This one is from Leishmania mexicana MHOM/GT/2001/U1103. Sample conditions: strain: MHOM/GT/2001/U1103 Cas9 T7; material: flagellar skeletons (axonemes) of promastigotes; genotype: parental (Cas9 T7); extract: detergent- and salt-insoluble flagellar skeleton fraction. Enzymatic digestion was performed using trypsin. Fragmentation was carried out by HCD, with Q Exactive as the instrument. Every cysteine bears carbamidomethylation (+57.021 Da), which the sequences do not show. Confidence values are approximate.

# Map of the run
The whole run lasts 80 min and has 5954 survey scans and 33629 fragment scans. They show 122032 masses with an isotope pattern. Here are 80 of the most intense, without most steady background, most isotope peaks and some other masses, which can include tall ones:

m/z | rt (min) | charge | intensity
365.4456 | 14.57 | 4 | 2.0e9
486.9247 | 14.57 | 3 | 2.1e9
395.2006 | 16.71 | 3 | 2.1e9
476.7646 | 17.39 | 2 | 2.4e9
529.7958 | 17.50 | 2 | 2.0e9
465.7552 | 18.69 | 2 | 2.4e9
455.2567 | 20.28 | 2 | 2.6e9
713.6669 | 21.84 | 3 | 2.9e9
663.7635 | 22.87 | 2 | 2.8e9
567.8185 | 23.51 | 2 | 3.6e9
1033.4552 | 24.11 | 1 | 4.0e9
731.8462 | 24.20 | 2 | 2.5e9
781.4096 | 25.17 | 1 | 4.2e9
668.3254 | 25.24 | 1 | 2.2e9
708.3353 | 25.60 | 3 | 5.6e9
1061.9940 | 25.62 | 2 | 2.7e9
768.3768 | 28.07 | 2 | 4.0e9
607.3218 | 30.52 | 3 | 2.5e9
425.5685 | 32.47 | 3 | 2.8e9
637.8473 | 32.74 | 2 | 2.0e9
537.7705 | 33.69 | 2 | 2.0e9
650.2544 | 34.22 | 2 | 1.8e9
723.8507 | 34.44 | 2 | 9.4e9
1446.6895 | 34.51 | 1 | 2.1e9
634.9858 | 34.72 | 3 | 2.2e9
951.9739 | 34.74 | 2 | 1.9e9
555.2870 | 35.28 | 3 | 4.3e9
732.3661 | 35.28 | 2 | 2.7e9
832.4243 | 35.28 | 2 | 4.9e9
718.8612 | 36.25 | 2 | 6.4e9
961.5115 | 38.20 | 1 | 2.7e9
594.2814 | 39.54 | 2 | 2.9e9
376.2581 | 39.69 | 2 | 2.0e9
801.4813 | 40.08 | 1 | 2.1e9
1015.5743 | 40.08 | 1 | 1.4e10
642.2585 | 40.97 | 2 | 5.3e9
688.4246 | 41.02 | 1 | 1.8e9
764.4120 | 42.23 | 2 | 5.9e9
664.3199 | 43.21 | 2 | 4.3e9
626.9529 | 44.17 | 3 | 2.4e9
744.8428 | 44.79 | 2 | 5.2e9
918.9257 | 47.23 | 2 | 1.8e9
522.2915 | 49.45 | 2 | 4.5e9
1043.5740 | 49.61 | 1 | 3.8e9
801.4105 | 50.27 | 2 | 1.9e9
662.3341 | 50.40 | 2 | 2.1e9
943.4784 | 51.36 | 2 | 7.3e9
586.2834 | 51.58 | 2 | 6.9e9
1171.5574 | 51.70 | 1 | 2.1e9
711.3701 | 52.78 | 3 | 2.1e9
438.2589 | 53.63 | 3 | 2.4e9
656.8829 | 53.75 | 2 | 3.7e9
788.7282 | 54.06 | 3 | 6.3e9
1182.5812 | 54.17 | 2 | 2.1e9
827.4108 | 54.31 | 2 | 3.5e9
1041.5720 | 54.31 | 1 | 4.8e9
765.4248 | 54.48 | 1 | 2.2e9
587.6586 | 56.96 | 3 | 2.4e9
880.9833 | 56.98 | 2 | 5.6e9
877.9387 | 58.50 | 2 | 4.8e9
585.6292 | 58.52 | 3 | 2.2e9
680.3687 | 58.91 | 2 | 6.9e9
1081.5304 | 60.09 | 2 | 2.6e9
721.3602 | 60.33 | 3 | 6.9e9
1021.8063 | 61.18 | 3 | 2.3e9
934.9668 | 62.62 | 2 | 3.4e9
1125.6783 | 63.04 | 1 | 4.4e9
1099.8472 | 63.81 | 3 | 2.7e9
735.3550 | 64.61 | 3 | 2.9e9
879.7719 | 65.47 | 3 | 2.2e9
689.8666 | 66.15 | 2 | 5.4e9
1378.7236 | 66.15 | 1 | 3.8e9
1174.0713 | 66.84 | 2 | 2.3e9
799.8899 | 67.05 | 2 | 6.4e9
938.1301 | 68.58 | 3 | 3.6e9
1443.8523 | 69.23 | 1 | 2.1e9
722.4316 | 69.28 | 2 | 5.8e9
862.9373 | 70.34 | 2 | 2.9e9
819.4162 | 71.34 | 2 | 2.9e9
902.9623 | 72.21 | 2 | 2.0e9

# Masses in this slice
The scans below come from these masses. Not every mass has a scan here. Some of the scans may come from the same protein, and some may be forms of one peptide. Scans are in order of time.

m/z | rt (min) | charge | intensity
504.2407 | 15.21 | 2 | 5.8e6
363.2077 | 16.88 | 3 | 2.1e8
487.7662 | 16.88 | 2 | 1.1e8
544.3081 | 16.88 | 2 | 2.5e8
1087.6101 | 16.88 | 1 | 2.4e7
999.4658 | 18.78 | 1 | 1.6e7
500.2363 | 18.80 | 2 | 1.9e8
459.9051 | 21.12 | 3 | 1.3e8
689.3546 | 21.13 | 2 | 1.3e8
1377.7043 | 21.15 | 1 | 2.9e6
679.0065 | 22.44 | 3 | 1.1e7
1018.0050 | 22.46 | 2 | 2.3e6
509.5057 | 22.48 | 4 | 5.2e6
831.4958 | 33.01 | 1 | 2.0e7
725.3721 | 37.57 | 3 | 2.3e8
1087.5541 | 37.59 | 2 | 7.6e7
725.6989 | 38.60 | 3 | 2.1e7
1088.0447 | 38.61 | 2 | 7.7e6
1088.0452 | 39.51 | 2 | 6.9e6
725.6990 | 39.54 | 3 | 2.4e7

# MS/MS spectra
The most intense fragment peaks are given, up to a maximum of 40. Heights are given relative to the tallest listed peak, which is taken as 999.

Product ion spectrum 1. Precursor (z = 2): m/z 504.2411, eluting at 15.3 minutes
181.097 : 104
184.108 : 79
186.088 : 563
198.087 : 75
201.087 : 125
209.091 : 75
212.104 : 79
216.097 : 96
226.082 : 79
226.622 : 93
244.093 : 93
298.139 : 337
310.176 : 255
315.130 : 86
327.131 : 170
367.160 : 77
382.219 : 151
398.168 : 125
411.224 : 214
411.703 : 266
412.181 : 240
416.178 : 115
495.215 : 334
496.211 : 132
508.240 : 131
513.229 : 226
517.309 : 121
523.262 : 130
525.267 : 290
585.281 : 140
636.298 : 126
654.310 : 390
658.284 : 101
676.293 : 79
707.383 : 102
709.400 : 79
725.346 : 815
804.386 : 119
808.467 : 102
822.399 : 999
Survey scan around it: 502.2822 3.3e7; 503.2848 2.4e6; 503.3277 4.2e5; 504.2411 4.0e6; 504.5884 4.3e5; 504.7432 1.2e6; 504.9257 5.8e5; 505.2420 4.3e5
Matched peaks: y2 = 310.176 | y3 = 411.224 | y4 = 525.267 | y5 = 654.310 | y6 = 725.346 | y7 = 822.399 | y7++ = 411.703 | b2 = 186.088 | y4-NH3 = 508.240 | y5-H2O = 636.298 | y7-H2O = 804.386 | internal-NT-H2O = 198.087 | internal-AE = 201.087 | internal-NT = 216.097 | internal-EN-H2O = 226.082 | internal-EN = 244.093 | internal-PAE = 298.139 | internal-AEN = 315.130 | internal-PAEN = 412.181 | internal-AENT = 416.178 | internal-PAENT = 513.229 | internal-PAENTY = 676.293
Best match: GQPAENTYK
Confidence: 90%
Source protein: Trichohyalin-plectin-homology domain-containing protein (LMXM_36_4910, E9ATS5)

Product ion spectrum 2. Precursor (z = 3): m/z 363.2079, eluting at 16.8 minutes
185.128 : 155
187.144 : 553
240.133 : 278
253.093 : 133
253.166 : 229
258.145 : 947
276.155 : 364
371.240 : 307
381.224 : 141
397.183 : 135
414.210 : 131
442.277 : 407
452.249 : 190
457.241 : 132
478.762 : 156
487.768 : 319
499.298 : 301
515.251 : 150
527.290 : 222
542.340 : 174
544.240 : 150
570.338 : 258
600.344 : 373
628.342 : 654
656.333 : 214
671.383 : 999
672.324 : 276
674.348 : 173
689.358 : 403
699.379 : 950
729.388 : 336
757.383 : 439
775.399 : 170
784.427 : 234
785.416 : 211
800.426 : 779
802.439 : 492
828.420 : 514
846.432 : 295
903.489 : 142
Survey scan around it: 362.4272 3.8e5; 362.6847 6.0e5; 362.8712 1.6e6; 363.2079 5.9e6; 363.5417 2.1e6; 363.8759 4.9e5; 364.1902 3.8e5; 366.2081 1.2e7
Matched peaks: y2 = 276.155 | y5 = 689.358 | y6 = 802.439 | y7 = 903.489 | y7++ = 452.249 | y8++ = 487.768 | b2 = 185.128 | y2-H2O = 258.145 | y4-H2O = 515.251 | y6-H2O = 784.427 | y6-NH3 = 785.416 | y8-H2O++ = 478.762 | internal-TIR = 371.240 | internal-RQE = 414.210 | internal-ATIR = 442.277 | internal-TIRQ = 499.298 | internal-IRQE = 527.290
Best match: IATIRQEEK
Confidence: 99%
Source protein: Trichohyalin-plectin-homology domain-containing protein (LMXM_36_4910, E9ATS5)

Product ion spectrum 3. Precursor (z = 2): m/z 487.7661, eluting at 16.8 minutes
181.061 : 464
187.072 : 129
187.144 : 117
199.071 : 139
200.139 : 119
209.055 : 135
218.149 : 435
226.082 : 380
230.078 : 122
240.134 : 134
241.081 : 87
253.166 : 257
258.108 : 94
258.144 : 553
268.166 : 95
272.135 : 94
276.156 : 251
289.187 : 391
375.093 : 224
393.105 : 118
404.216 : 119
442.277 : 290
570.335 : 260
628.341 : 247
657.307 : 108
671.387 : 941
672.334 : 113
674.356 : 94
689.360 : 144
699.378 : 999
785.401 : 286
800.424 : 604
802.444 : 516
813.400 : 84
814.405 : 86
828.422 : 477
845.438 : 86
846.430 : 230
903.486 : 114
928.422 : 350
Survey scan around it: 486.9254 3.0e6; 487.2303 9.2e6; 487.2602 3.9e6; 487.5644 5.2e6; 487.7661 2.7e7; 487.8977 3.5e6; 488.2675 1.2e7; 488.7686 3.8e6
Relative to scan 2, this peptide measures about 113.08 Da lighter. The two peak together, so the shorter may have broken off the longer in the ion source. The peaks in common include that scan's y2, y5, y6 and y7.
Matched peaks: y2 = 276.156 | y5 = 689.360 | y6 = 802.444 | y7 = 903.486 | b4 = 442.277 | b5 = 570.335 | b6 = 699.378 | b7 = 828.422 | y2-H2O = 258.144 | y5-NH3 = 672.334 | b3-H2O = 268.166 | a6 = 671.387 | a7 = 800.424
Best match: ATIRQEEK
Confidence: 99%
Source protein: Trichohyalin-plectin-homology domain-containing protein (LMXM_36_4910, E9ATS5)

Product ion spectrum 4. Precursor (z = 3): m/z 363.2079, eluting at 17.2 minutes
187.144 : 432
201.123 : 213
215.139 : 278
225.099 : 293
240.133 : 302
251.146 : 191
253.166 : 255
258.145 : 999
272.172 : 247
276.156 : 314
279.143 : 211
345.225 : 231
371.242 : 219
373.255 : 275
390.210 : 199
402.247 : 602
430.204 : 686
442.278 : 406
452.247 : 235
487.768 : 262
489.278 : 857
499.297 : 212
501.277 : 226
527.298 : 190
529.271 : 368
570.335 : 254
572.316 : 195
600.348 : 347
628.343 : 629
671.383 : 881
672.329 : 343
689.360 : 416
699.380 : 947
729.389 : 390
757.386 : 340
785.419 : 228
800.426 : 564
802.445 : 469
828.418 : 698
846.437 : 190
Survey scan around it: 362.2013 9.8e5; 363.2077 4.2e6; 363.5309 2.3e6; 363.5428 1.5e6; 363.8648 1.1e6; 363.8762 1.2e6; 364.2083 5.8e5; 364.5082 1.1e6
The same precursor as scan 2 and at about the same time. Shared peaks include that scan's y2, y5, y6, y7++ and y8++.
Matched peaks: y2 = 276.156 | y5 = 689.360 | y6 = 802.445 | y7++ = 452.247 | y8++ = 487.768 | y2-H2O = 258.145 | y5-NH3 = 672.329 | y6-NH3 = 785.419 | internal-TIR = 371.242 | internal-ATIR = 442.278 | internal-TIRQ = 499.297 | internal-IRQE = 527.298
Best match: IATIRQEEK
Confidence: 99%
Source protein: Trichohyalin-plectin-homology domain-containing protein (LMXM_36_4910, E9ATS5)

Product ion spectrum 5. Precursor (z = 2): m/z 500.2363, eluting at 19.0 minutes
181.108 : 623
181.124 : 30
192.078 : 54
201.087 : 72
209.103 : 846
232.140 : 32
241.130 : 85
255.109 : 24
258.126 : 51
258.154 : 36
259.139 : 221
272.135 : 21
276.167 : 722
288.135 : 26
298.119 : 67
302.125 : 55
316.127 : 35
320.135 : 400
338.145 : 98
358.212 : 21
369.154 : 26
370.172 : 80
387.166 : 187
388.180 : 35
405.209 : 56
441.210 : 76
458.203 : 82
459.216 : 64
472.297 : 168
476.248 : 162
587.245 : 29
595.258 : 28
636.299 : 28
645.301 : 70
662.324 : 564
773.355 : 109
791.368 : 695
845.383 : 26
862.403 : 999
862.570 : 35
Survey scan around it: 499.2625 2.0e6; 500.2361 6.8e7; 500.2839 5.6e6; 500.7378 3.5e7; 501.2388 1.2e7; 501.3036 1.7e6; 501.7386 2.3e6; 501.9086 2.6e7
Matched peaks: y2 = 276.167 | y3 = 405.209 | y4 = 476.248 | y5 = 662.324 | y6 = 791.368 | y7 = 862.403 | b2 = 209.103 | b3 = 338.145 | b5 = 595.258 | y2-H2O = 258.154 | y2-NH3 = 259.139 | y3-NH3 = 388.180 | y4-NH3 = 459.216 | y5-NH3 = 645.301 | y6-H2O = 773.355 | y7-NH3 = 845.383 | b3-H2O = 320.135 | a2 = 181.108 | internal-AE = 201.087 | internal-WA = 258.126 | internal-EW-CO = 288.135 | internal-EW-H2O = 298.119 | internal-EW = 316.127 | internal-AEW-H2O = 369.154 | internal-AEW = 387.166 | internal-AEWA = 458.203
Best match: HAEWAETR
Confidence: 99%
Source protein: Trichohyalin-plectin-homology domain-containing protein (LMXM_36_4910, E9ATS5)

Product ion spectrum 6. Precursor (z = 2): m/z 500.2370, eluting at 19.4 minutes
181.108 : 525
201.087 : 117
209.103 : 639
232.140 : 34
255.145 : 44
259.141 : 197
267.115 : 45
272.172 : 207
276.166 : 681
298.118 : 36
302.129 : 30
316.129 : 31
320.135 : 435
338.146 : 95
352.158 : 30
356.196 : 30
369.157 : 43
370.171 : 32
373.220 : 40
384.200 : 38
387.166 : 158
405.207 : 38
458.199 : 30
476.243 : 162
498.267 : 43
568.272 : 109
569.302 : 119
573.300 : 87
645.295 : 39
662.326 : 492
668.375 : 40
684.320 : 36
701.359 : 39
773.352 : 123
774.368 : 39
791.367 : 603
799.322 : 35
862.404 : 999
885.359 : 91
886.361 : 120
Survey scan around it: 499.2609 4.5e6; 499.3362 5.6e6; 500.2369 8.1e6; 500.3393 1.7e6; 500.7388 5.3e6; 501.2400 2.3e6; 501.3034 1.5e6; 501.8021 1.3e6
Same precursor as scan 5 and at about the same time. Recurring here: scan 5's b2, b3, y2, y3, y4, y5, y6 and y7.
Matched peaks: y2 = 276.166 | y3 = 405.207 | y4 = 476.243 | y5 = 662.326 | y6 = 791.367 | y7 = 862.404 | b2 = 209.103 | b3 = 338.146 | y2-NH3 = 259.141 | y5-NH3 = 645.295 | y6-H2O = 773.352 | b3-H2O = 320.135 | a2 = 181.108 | internal-AE = 201.087 | internal-EW-H2O = 298.118 | internal-EW = 316.129 | internal-AEW-H2O = 369.157 | internal-AEW = 387.166
Best match: HAEWAETR
Confidence: 99%
Source protein: Trichohyalin-plectin-homology domain-containing protein (LMXM_36_4910, E9ATS5)

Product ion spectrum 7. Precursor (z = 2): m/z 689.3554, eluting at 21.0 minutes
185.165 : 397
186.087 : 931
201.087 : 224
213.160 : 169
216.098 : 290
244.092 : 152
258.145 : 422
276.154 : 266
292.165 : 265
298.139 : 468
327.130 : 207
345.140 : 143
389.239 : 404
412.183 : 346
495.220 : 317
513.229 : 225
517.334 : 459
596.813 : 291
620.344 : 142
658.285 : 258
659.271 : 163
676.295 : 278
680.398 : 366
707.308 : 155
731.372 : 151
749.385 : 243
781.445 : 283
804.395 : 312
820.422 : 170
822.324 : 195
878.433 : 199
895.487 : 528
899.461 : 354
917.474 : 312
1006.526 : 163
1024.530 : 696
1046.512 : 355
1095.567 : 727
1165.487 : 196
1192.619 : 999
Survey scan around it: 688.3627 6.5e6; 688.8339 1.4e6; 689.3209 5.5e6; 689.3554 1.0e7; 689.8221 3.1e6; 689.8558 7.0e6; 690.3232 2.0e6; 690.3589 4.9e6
Relative to scan 1, the neutral mass is about 370.23 Da heavier. Recurring here: that scan's b2. Moved by the same mass: that scan's y2 to 680.398 (y5 here), y3 to 781.445 (y6 here), y4 to 895.487 (y7 here), y5 to 1024.530 (y8 here), y6 to 1095.567 (y9 here).
Matched peaks: y2 = 276.154 | y3 = 389.239 | y4 = 517.334 | y5 = 680.398 | y6 = 781.445 | y7 = 895.487 | y8 = 1024.530 | y9 = 1095.567 | y10 = 1192.619 | y10++ = 596.813 | b2 = 186.087 | y2-H2O = 258.145 | y8-H2O = 1006.526 | internal-AE = 201.087 | internal-NT = 216.098 | internal-EN = 244.092 | internal-YK = 292.165 | internal-PAE = 298.139 | internal-ENT-H2O = 327.130 | internal-ENT = 345.140 | internal-PAEN = 412.183 | internal-PAENT = 513.229 | internal-PAENTY = 676.295
Best match: GQPAENTYKLEK
Confidence: 99%
Source protein: Trichohyalin-plectin-homology domain-containing protein (LMXM_36_4910, E9ATS5)

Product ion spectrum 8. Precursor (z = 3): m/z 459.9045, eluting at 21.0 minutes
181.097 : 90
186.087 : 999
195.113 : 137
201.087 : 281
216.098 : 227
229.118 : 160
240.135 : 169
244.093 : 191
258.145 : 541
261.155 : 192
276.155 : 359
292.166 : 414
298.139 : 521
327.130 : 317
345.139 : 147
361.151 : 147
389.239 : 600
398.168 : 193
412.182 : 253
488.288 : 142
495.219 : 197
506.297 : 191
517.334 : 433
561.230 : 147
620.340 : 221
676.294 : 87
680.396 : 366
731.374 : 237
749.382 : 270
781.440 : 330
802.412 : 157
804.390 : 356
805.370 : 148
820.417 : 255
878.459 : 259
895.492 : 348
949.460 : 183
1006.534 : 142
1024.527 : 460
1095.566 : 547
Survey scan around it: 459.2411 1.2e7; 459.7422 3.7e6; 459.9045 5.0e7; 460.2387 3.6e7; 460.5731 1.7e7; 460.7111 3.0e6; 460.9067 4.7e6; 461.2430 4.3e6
Same neutral mass as scan 7, in a different charge state and at about the same time. Shared peaks include scan 7's y2, y3, y4, y5, y6, y7, y8 and y9.
Matched peaks: y2 = 276.155 | y3 = 389.239 | y4 = 517.334 | y5 = 680.396 | y6 = 781.440 | y7 = 895.492 | y8 = 1024.527 | y9 = 1095.566 | b2 = 186.087 | y2-H2O = 258.145 | y7-NH3 = 878.459 | internal-AE = 201.087 | internal-NT = 216.098 | internal-EN = 244.093 | internal-YK = 292.166 | internal-PAE = 298.139 | internal-ENT-H2O = 327.130 | internal-ENT = 345.139 | internal-PAEN = 412.182 | internal-TYKL = 506.297 | internal-PAENTY = 676.294
Best match: GQPAENTYKLEK
Confidence: 99%
Source protein: Trichohyalin-plectin-homology domain-containing protein (LMXM_36_4910, E9ATS5)

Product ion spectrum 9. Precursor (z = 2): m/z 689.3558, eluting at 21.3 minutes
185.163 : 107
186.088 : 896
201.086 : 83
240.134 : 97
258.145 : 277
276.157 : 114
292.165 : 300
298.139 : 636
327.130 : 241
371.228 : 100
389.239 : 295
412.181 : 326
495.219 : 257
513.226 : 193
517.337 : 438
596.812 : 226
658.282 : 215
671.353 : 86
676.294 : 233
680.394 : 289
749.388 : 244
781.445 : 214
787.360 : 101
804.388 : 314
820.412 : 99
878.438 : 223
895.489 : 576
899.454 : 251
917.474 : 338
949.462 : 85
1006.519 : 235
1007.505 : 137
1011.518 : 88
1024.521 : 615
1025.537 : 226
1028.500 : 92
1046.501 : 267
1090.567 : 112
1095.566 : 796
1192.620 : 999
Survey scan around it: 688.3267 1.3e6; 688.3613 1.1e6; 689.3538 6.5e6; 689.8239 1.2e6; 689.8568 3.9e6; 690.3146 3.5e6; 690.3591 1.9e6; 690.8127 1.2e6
The same precursor as scan 7 and at about the same time. The peaks in common include that scan's y4, y5, y6, y7, y8, y9, y10 and y10++.
Matched peaks: y2 = 276.157 | y3 = 389.239 | y4 = 517.337 | y5 = 680.394 | y6 = 781.445 | y7 = 895.489 | y8 = 1024.521 | y9 = 1095.566 | y10 = 1192.620 | y10++ = 596.812 | b2 = 186.088 | y2-H2O = 258.145 | y3-H2O = 371.228 | y8-H2O = 1006.519 | y8-NH3 = 1007.505 | internal-AE = 201.086 | internal-YK = 292.165 | internal-PAE = 298.139 | internal-PAEN = 412.181 | internal-PAENTY = 676.294
Best match: GQPAENTYKLEK
Confidence: 99%
Source protein: Trichohyalin-plectin-homology domain-containing protein (LMXM_36_4910, E9ATS5)

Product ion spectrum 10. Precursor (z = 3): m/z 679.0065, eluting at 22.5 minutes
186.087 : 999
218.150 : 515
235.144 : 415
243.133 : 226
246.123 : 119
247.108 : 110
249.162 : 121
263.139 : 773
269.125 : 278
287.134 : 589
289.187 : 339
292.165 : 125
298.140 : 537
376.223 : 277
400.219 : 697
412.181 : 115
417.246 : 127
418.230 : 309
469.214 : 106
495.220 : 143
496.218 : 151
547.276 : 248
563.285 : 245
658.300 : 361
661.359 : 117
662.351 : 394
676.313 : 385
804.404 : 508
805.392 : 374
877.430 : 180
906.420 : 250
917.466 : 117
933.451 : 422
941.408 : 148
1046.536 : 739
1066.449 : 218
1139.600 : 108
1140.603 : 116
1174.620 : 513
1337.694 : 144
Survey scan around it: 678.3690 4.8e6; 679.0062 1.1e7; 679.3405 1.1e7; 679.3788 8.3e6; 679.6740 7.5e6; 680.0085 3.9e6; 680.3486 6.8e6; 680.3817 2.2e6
Relative to scan 9, this peptide measures about 657.30 Da heavier. The peaks in common include scan 9's b2. Shifted by that mass: scan 9's y2 to 933.451 (y8 here), y3 to 1046.536 (y9 here), y4 to 1174.620 (y10 here), y5 to 1337.694 (y11 here).
Matched peaks: y2 = 218.150 | y3 = 289.187 | y4 = 418.230 | y5 = 547.276 | y6 = 676.313 | y7 = 804.404 | y8 = 933.451 | y9 = 1046.536 | y10 = 1174.620 | y11 = 1337.694 | b2 = 186.087 | y4-H2O = 400.219 | y6-H2O = 658.300 | internal-LE = 243.133 | internal-YK = 292.165 | internal-PAE = 298.140 | internal-PAEN = 412.181
Best match: GQPAENTYKLEKEEEAAK
Confidence: 99%
Source protein: Trichohyalin-plectin-homology domain-containing protein (LMXM_36_4910, E9ATS5)

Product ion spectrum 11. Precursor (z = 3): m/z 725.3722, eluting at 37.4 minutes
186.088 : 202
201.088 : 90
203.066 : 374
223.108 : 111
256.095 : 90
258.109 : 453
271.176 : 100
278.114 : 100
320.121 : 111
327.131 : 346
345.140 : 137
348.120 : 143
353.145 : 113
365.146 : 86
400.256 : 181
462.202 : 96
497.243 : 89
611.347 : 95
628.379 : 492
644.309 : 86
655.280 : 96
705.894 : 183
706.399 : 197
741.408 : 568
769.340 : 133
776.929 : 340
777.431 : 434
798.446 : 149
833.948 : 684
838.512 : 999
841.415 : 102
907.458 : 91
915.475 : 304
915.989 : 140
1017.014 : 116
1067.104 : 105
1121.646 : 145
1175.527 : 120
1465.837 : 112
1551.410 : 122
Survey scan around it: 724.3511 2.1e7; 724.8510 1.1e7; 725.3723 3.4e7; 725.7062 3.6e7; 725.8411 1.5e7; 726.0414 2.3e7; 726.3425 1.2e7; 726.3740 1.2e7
Matched peaks: y6 = 628.379 | y8 = 838.512 | y14++ = 705.894 | y15++ = 741.408 | y16++ = 776.929 | y17++ = 833.948 | y18++ = 915.475 | b3 = 258.109 | b4 = 345.140 | y2-NH3 = 271.176 | y6-NH3 = 611.347 | y11-NH3 = 1121.646 | b4-H2O = 327.131 | internal-NA = 186.088 | internal-DS = 203.066 | internal-YN = 278.114 | internal-SYN = 365.146 | y14++ isotope = 706.399 | y16++ isotope = 777.431
Best match: AADSYNAAGTNSGRPLPGSVLR
Confidence: 90%
Source protein: Trichohyalin-plectin-homology domain-containing protein (LMXM_36_4910, E9ATS5)

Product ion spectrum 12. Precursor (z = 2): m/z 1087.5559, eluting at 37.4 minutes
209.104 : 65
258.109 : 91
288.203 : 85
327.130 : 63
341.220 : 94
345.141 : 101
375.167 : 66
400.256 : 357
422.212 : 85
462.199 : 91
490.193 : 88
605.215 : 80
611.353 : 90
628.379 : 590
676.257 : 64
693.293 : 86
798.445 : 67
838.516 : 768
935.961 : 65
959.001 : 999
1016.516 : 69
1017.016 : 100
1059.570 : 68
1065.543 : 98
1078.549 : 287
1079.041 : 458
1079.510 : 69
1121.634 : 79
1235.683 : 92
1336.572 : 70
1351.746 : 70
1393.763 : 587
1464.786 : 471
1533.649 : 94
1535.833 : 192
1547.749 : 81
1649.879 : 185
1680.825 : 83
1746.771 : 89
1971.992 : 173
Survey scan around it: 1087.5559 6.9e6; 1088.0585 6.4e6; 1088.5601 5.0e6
The same neutral mass as scan 11, at another charge and at about the same time. Recurring here: scan 11's b3, b4, y6 and y8.
Matched peaks: y2 = 288.203 | y6 = 628.379 | y8 = 838.516 | y19++ = 959.001 | y20++ = 1016.516 | b3 = 258.109 | b4 = 345.141 | y6-NH3 = 611.353 | y12-NH3 = 1235.683 | y14-NH3 = 1393.763 | y15-NH3 = 1464.786 | y16-NH3 = 1535.833 | y17-NH3 = 1649.879 | b4-H2O = 327.130 | b5-H2O = 490.193 | b7-NH3 = 676.257 | p-H2O++ = 1078.549 | p-NH3++ = 1079.041 | y20++ isotope = 1017.016
Best match: AADSYNAAGTNSGRPLPGSVLR
Confidence: 90%
Source protein: Trichohyalin-plectin-homology domain-containing protein (LMXM_36_4910, E9ATS5)

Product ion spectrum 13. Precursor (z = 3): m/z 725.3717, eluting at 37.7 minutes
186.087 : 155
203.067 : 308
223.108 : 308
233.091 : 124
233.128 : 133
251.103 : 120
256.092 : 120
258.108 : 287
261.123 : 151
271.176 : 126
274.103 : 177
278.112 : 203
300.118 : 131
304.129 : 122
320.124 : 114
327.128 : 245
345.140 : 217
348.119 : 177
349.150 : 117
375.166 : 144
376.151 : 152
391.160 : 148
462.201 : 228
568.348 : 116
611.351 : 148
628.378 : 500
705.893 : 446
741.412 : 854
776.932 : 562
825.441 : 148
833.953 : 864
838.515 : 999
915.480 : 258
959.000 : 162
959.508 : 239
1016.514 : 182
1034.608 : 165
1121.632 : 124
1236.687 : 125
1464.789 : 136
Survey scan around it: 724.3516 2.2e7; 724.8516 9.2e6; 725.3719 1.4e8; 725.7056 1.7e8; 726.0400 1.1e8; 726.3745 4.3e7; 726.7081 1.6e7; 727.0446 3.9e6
Same precursor as scan 11 and at about the same time. Recurring here: scan 11's b4, y6, y8, y14++, y15++, y16++, y17++ and y18++.
Matched peaks: y6 = 628.378 | y8 = 838.515 | y14++ = 705.893 | y15++ = 741.412 | y16++ = 776.932 | y17++ = 833.953 | y18++ = 915.480 | y19++ = 959.000 | y20++ = 1016.514 | b3 = 258.108 | b4 = 345.140 | y2-NH3 = 271.176 | y6-NH3 = 611.351 | y10-NH3 = 1034.608 | y15-NH3 = 1464.789 | y17-NH3++ = 825.441 | b4-H2O = 327.128 | internal-NA = 186.087 | internal-DS = 203.067 | internal-SY-CO = 223.108 | internal-SY-H2O = 233.091 | internal-SY = 251.103 | internal-ADS-H2O = 256.092 | internal-ADS = 274.103 | internal-YN = 278.112 | internal-YNA = 349.150 | y19++ isotope = 959.508
Best match: AADSYNAAGTNSGRPLPGSVLR
Confidence: 90%
Source protein: Trichohyalin-plectin-homology domain-containing protein (LMXM_36_4910, E9ATS5)

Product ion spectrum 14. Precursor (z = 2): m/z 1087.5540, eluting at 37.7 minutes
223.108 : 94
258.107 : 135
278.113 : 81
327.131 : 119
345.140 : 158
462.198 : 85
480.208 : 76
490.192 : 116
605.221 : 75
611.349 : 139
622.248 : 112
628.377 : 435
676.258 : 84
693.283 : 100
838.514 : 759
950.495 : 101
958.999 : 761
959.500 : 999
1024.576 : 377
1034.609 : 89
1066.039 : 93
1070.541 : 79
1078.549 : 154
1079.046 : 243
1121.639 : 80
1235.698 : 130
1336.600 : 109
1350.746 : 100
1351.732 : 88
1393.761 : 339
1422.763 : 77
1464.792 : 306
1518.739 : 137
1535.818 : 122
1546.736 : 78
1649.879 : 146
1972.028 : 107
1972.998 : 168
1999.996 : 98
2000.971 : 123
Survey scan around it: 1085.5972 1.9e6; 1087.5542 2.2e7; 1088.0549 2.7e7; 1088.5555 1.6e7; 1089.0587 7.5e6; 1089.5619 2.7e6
The same neutral mass as scan 13, at another charge and at about the same time. The peaks in common include that scan's b3, b4, y6, y8 and y19++.
Matched peaks: y6 = 628.377 | y8 = 838.514 | y19++ = 958.999 | b3 = 258.107 | b4 = 345.140 | b6 = 622.248 | b7 = 693.283 | b14 = 1336.600 | b16 = 1546.736 | b21 = 1999.996 | y6-NH3 = 611.349 | y10-NH3 = 1034.609 | y11-NH3 = 1121.639 | y12-NH3 = 1235.698 | y14-NH3 = 1393.761 | y15-NH3 = 1464.792 | y16-NH3 = 1535.818 | y17-NH3 = 1649.879 | y19-NH3++ = 950.495 | b4-H2O = 327.131 | b5-H2O = 490.192 | b6-NH3 = 605.221 | b7-NH3 = 676.258 | p-H2O++ = 1078.549 | p-NH3++ = 1079.046 | internal-YN = 278.113 | y19++ isotope = 959.500
Best match: AADSYNAAGTNSGRPLPGSVLR
Confidence: 90%
Source protein: Trichohyalin-plectin-homology domain-containing protein (LMXM_36_4910, E9ATS5)

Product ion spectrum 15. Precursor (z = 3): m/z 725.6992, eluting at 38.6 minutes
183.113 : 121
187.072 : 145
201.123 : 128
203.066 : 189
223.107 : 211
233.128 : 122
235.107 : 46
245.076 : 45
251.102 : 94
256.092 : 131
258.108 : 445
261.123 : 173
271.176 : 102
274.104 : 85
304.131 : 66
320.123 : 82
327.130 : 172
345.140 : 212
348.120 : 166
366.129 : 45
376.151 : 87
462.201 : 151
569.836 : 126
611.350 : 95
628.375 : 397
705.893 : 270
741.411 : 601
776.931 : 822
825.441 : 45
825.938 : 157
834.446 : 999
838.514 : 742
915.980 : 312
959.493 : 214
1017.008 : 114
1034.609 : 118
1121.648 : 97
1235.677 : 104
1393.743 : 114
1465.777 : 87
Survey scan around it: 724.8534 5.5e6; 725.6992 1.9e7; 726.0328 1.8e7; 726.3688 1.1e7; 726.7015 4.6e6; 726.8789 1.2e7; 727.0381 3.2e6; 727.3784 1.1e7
Relative to scan 12, the neutral mass is about 0.98 Da heavier. Recurring here: that scan's b3, b4, y6 and y8. Shifted by that mass, divided by the ion's charge: that scan's y19++ to 959.493, y20++ to 1017.008.
Matched peaks: y6 = 628.375 | y8 = 838.514 | y11++ = 569.836 | y14++ = 705.893 | y15++ = 741.411 | y16++ = 776.931 | y17++ = 834.446 | y18++ = 915.980 | y19++ = 959.493 | y20++ = 1017.008 | b3 = 258.108 | b4 = 345.140 | y2-NH3 = 271.176 | y6-NH3 = 611.350 | y10-NH3 = 1034.609 | y11-NH3 = 1121.648 | y12-NH3 = 1235.677 | y14-NH3 = 1393.743 | y17-H2O++ = 825.441 | y17-NH3++ = 825.938 | b4-H2O = 327.130 | internal-AD = 187.072 | internal-DS = 203.066 | internal-SY-CO = 223.107 | internal-SY = 251.102 | internal-ADS-H2O = 256.092 | internal-ADS = 274.104 | internal-DSY-H2O = 348.120 | internal-DSY = 366.129
Best match: AADSYN[Deamidated]AAGTNSGRPLPGSVLR
Confidence: 90%
Source protein: Trichohyalin-plectin-homology domain-containing protein (LMXM_36_4910, E9ATS5)

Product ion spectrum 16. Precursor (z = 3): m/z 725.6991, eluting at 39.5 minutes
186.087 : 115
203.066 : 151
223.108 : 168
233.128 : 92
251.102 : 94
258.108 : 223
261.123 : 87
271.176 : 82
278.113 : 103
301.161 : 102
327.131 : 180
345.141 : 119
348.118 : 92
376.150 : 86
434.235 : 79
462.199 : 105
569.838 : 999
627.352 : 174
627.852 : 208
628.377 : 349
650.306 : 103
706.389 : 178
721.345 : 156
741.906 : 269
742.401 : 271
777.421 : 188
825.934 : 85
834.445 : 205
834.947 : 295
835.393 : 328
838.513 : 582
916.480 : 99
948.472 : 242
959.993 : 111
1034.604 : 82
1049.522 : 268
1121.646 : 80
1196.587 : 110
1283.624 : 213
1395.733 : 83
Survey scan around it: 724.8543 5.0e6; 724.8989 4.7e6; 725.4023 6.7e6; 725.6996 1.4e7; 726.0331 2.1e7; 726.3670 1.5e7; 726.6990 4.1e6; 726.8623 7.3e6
The same precursor as scan 15. A modification may sit on another residue here, which would move the fragments between the two sites. Recurring here: scan 15's b3, b4, y6, y8, y11++ and y17++.
Matched peaks: y6 = 628.377 | y8 = 838.513 | y11++ = 569.838 | y12++ = 627.352 | y14++ = 706.389 | y15++ = 741.906 | y16++ = 777.421 | y17++ = 834.445 | b3 = 258.108 | b4 = 345.141 | y2-NH3 = 271.176 | y10-NH3 = 1034.604 | y11-NH3 = 1121.646 | y17-NH3++ = 825.934 | b4-H2O = 327.131 | internal-NA = 186.087 | internal-DS = 203.066 | internal-SY-CO = 223.108 | internal-SY = 251.102 | internal-YN = 278.113 | internal-SGR = 301.161 | y12++ isotope = 627.852 | y15++ isotope = 742.401 | y17++ isotope = 834.947
Best match: AADSYNAAGTN[Deamidated]SGRPLPGSVLR
Confidence: 90%
Source protein: Trichohyalin-plectin-homology domain-containing protein (LMXM_36_4910, E9ATS5)

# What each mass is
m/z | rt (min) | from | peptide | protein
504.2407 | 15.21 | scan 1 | GQPAENTYK | Trichohyalin-plectin-homology domain-containing protein (E9ATS5)
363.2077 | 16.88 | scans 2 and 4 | IATIRQEEK | Trichohyalin-plectin-homology domain-containing protein (E9ATS5)
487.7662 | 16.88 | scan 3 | ATIRQEEK | Trichohyalin-plectin-homology domain-containing protein (E9ATS5)
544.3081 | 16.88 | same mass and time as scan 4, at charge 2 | IATIRQEEK | Trichohyalin-plectin-homology domain-containing protein (E9ATS5)
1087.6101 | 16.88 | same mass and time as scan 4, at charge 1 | IATIRQEEK | Trichohyalin-plectin-homology domain-containing protein (E9ATS5)
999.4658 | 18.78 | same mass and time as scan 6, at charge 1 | HAEWAETR | Trichohyalin-plectin-homology domain-containing protein (E9ATS5)
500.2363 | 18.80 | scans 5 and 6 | HAEWAETR | Trichohyalin-plectin-homology domain-containing protein (E9ATS5)
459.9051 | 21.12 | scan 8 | GQPAENTYKLEK | Trichohyalin-plectin-homology domain-containing protein (E9ATS5)
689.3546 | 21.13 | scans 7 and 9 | GQPAENTYKLEK | Trichohyalin-plectin-homology domain-containing protein (E9ATS5)
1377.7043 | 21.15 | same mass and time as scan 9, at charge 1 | GQPAENTYKLEK | Trichohyalin-plectin-homology domain-containing protein (E9ATS5)
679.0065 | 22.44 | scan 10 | GQPAENTYKLEKEEEAAK | Trichohyalin-plectin-homology domain-containing protein (E9ATS5)
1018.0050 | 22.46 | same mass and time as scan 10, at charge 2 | GQPAENTYKLEKEEEAAK | Trichohyalin-plectin-homology domain-containing protein (E9ATS5)
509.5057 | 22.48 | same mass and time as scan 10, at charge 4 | GQPAENTYKLEKEEEAAK | Trichohyalin-plectin-homology domain-containing protein (E9ATS5)
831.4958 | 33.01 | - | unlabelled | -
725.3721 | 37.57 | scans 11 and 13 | AADSYNAAGTNSGRPLPGSVLR | Trichohyalin-plectin-homology domain-containing protein (E9ATS5)
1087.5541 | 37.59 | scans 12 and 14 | AADSYNAAGTNSGRPLPGSVLR | Trichohyalin-plectin-homology domain-containing protein (E9ATS5)
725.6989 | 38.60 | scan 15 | AADSYN[Deamidated]AAGTNSGRPLPGSVLR | Trichohyalin-plectin-homology domain-containing protein (E9ATS5)
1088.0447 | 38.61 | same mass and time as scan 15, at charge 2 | AADSYN[Deamidated]AAGTNSGRPLPGSVLR | Trichohyalin-plectin-homology domain-containing protein (E9ATS5)
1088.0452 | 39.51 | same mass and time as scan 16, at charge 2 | AADSYNAAGTN[Deamidated]SGRPLPGSVLR | Trichohyalin-plectin-homology domain-containing protein (E9ATS5)
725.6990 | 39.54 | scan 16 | AADSYNAAGTN[Deamidated]SGRPLPGSVLR | Trichohyalin-plectin-homology domain-containing protein (E9ATS5)

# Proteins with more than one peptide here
- Scans 1, 2, 3, 4, 5, 6, 7, 8, 9, 10, 11, 12, 13, 14, 15 and 16: 7 peptides of Trichohyalin-plectin-homology domain-containing protein (LMXM_36_4910, E9ATS5). These scans cover residues 44-52, 56-63, 66-87 and 95-112 of its 360 residues.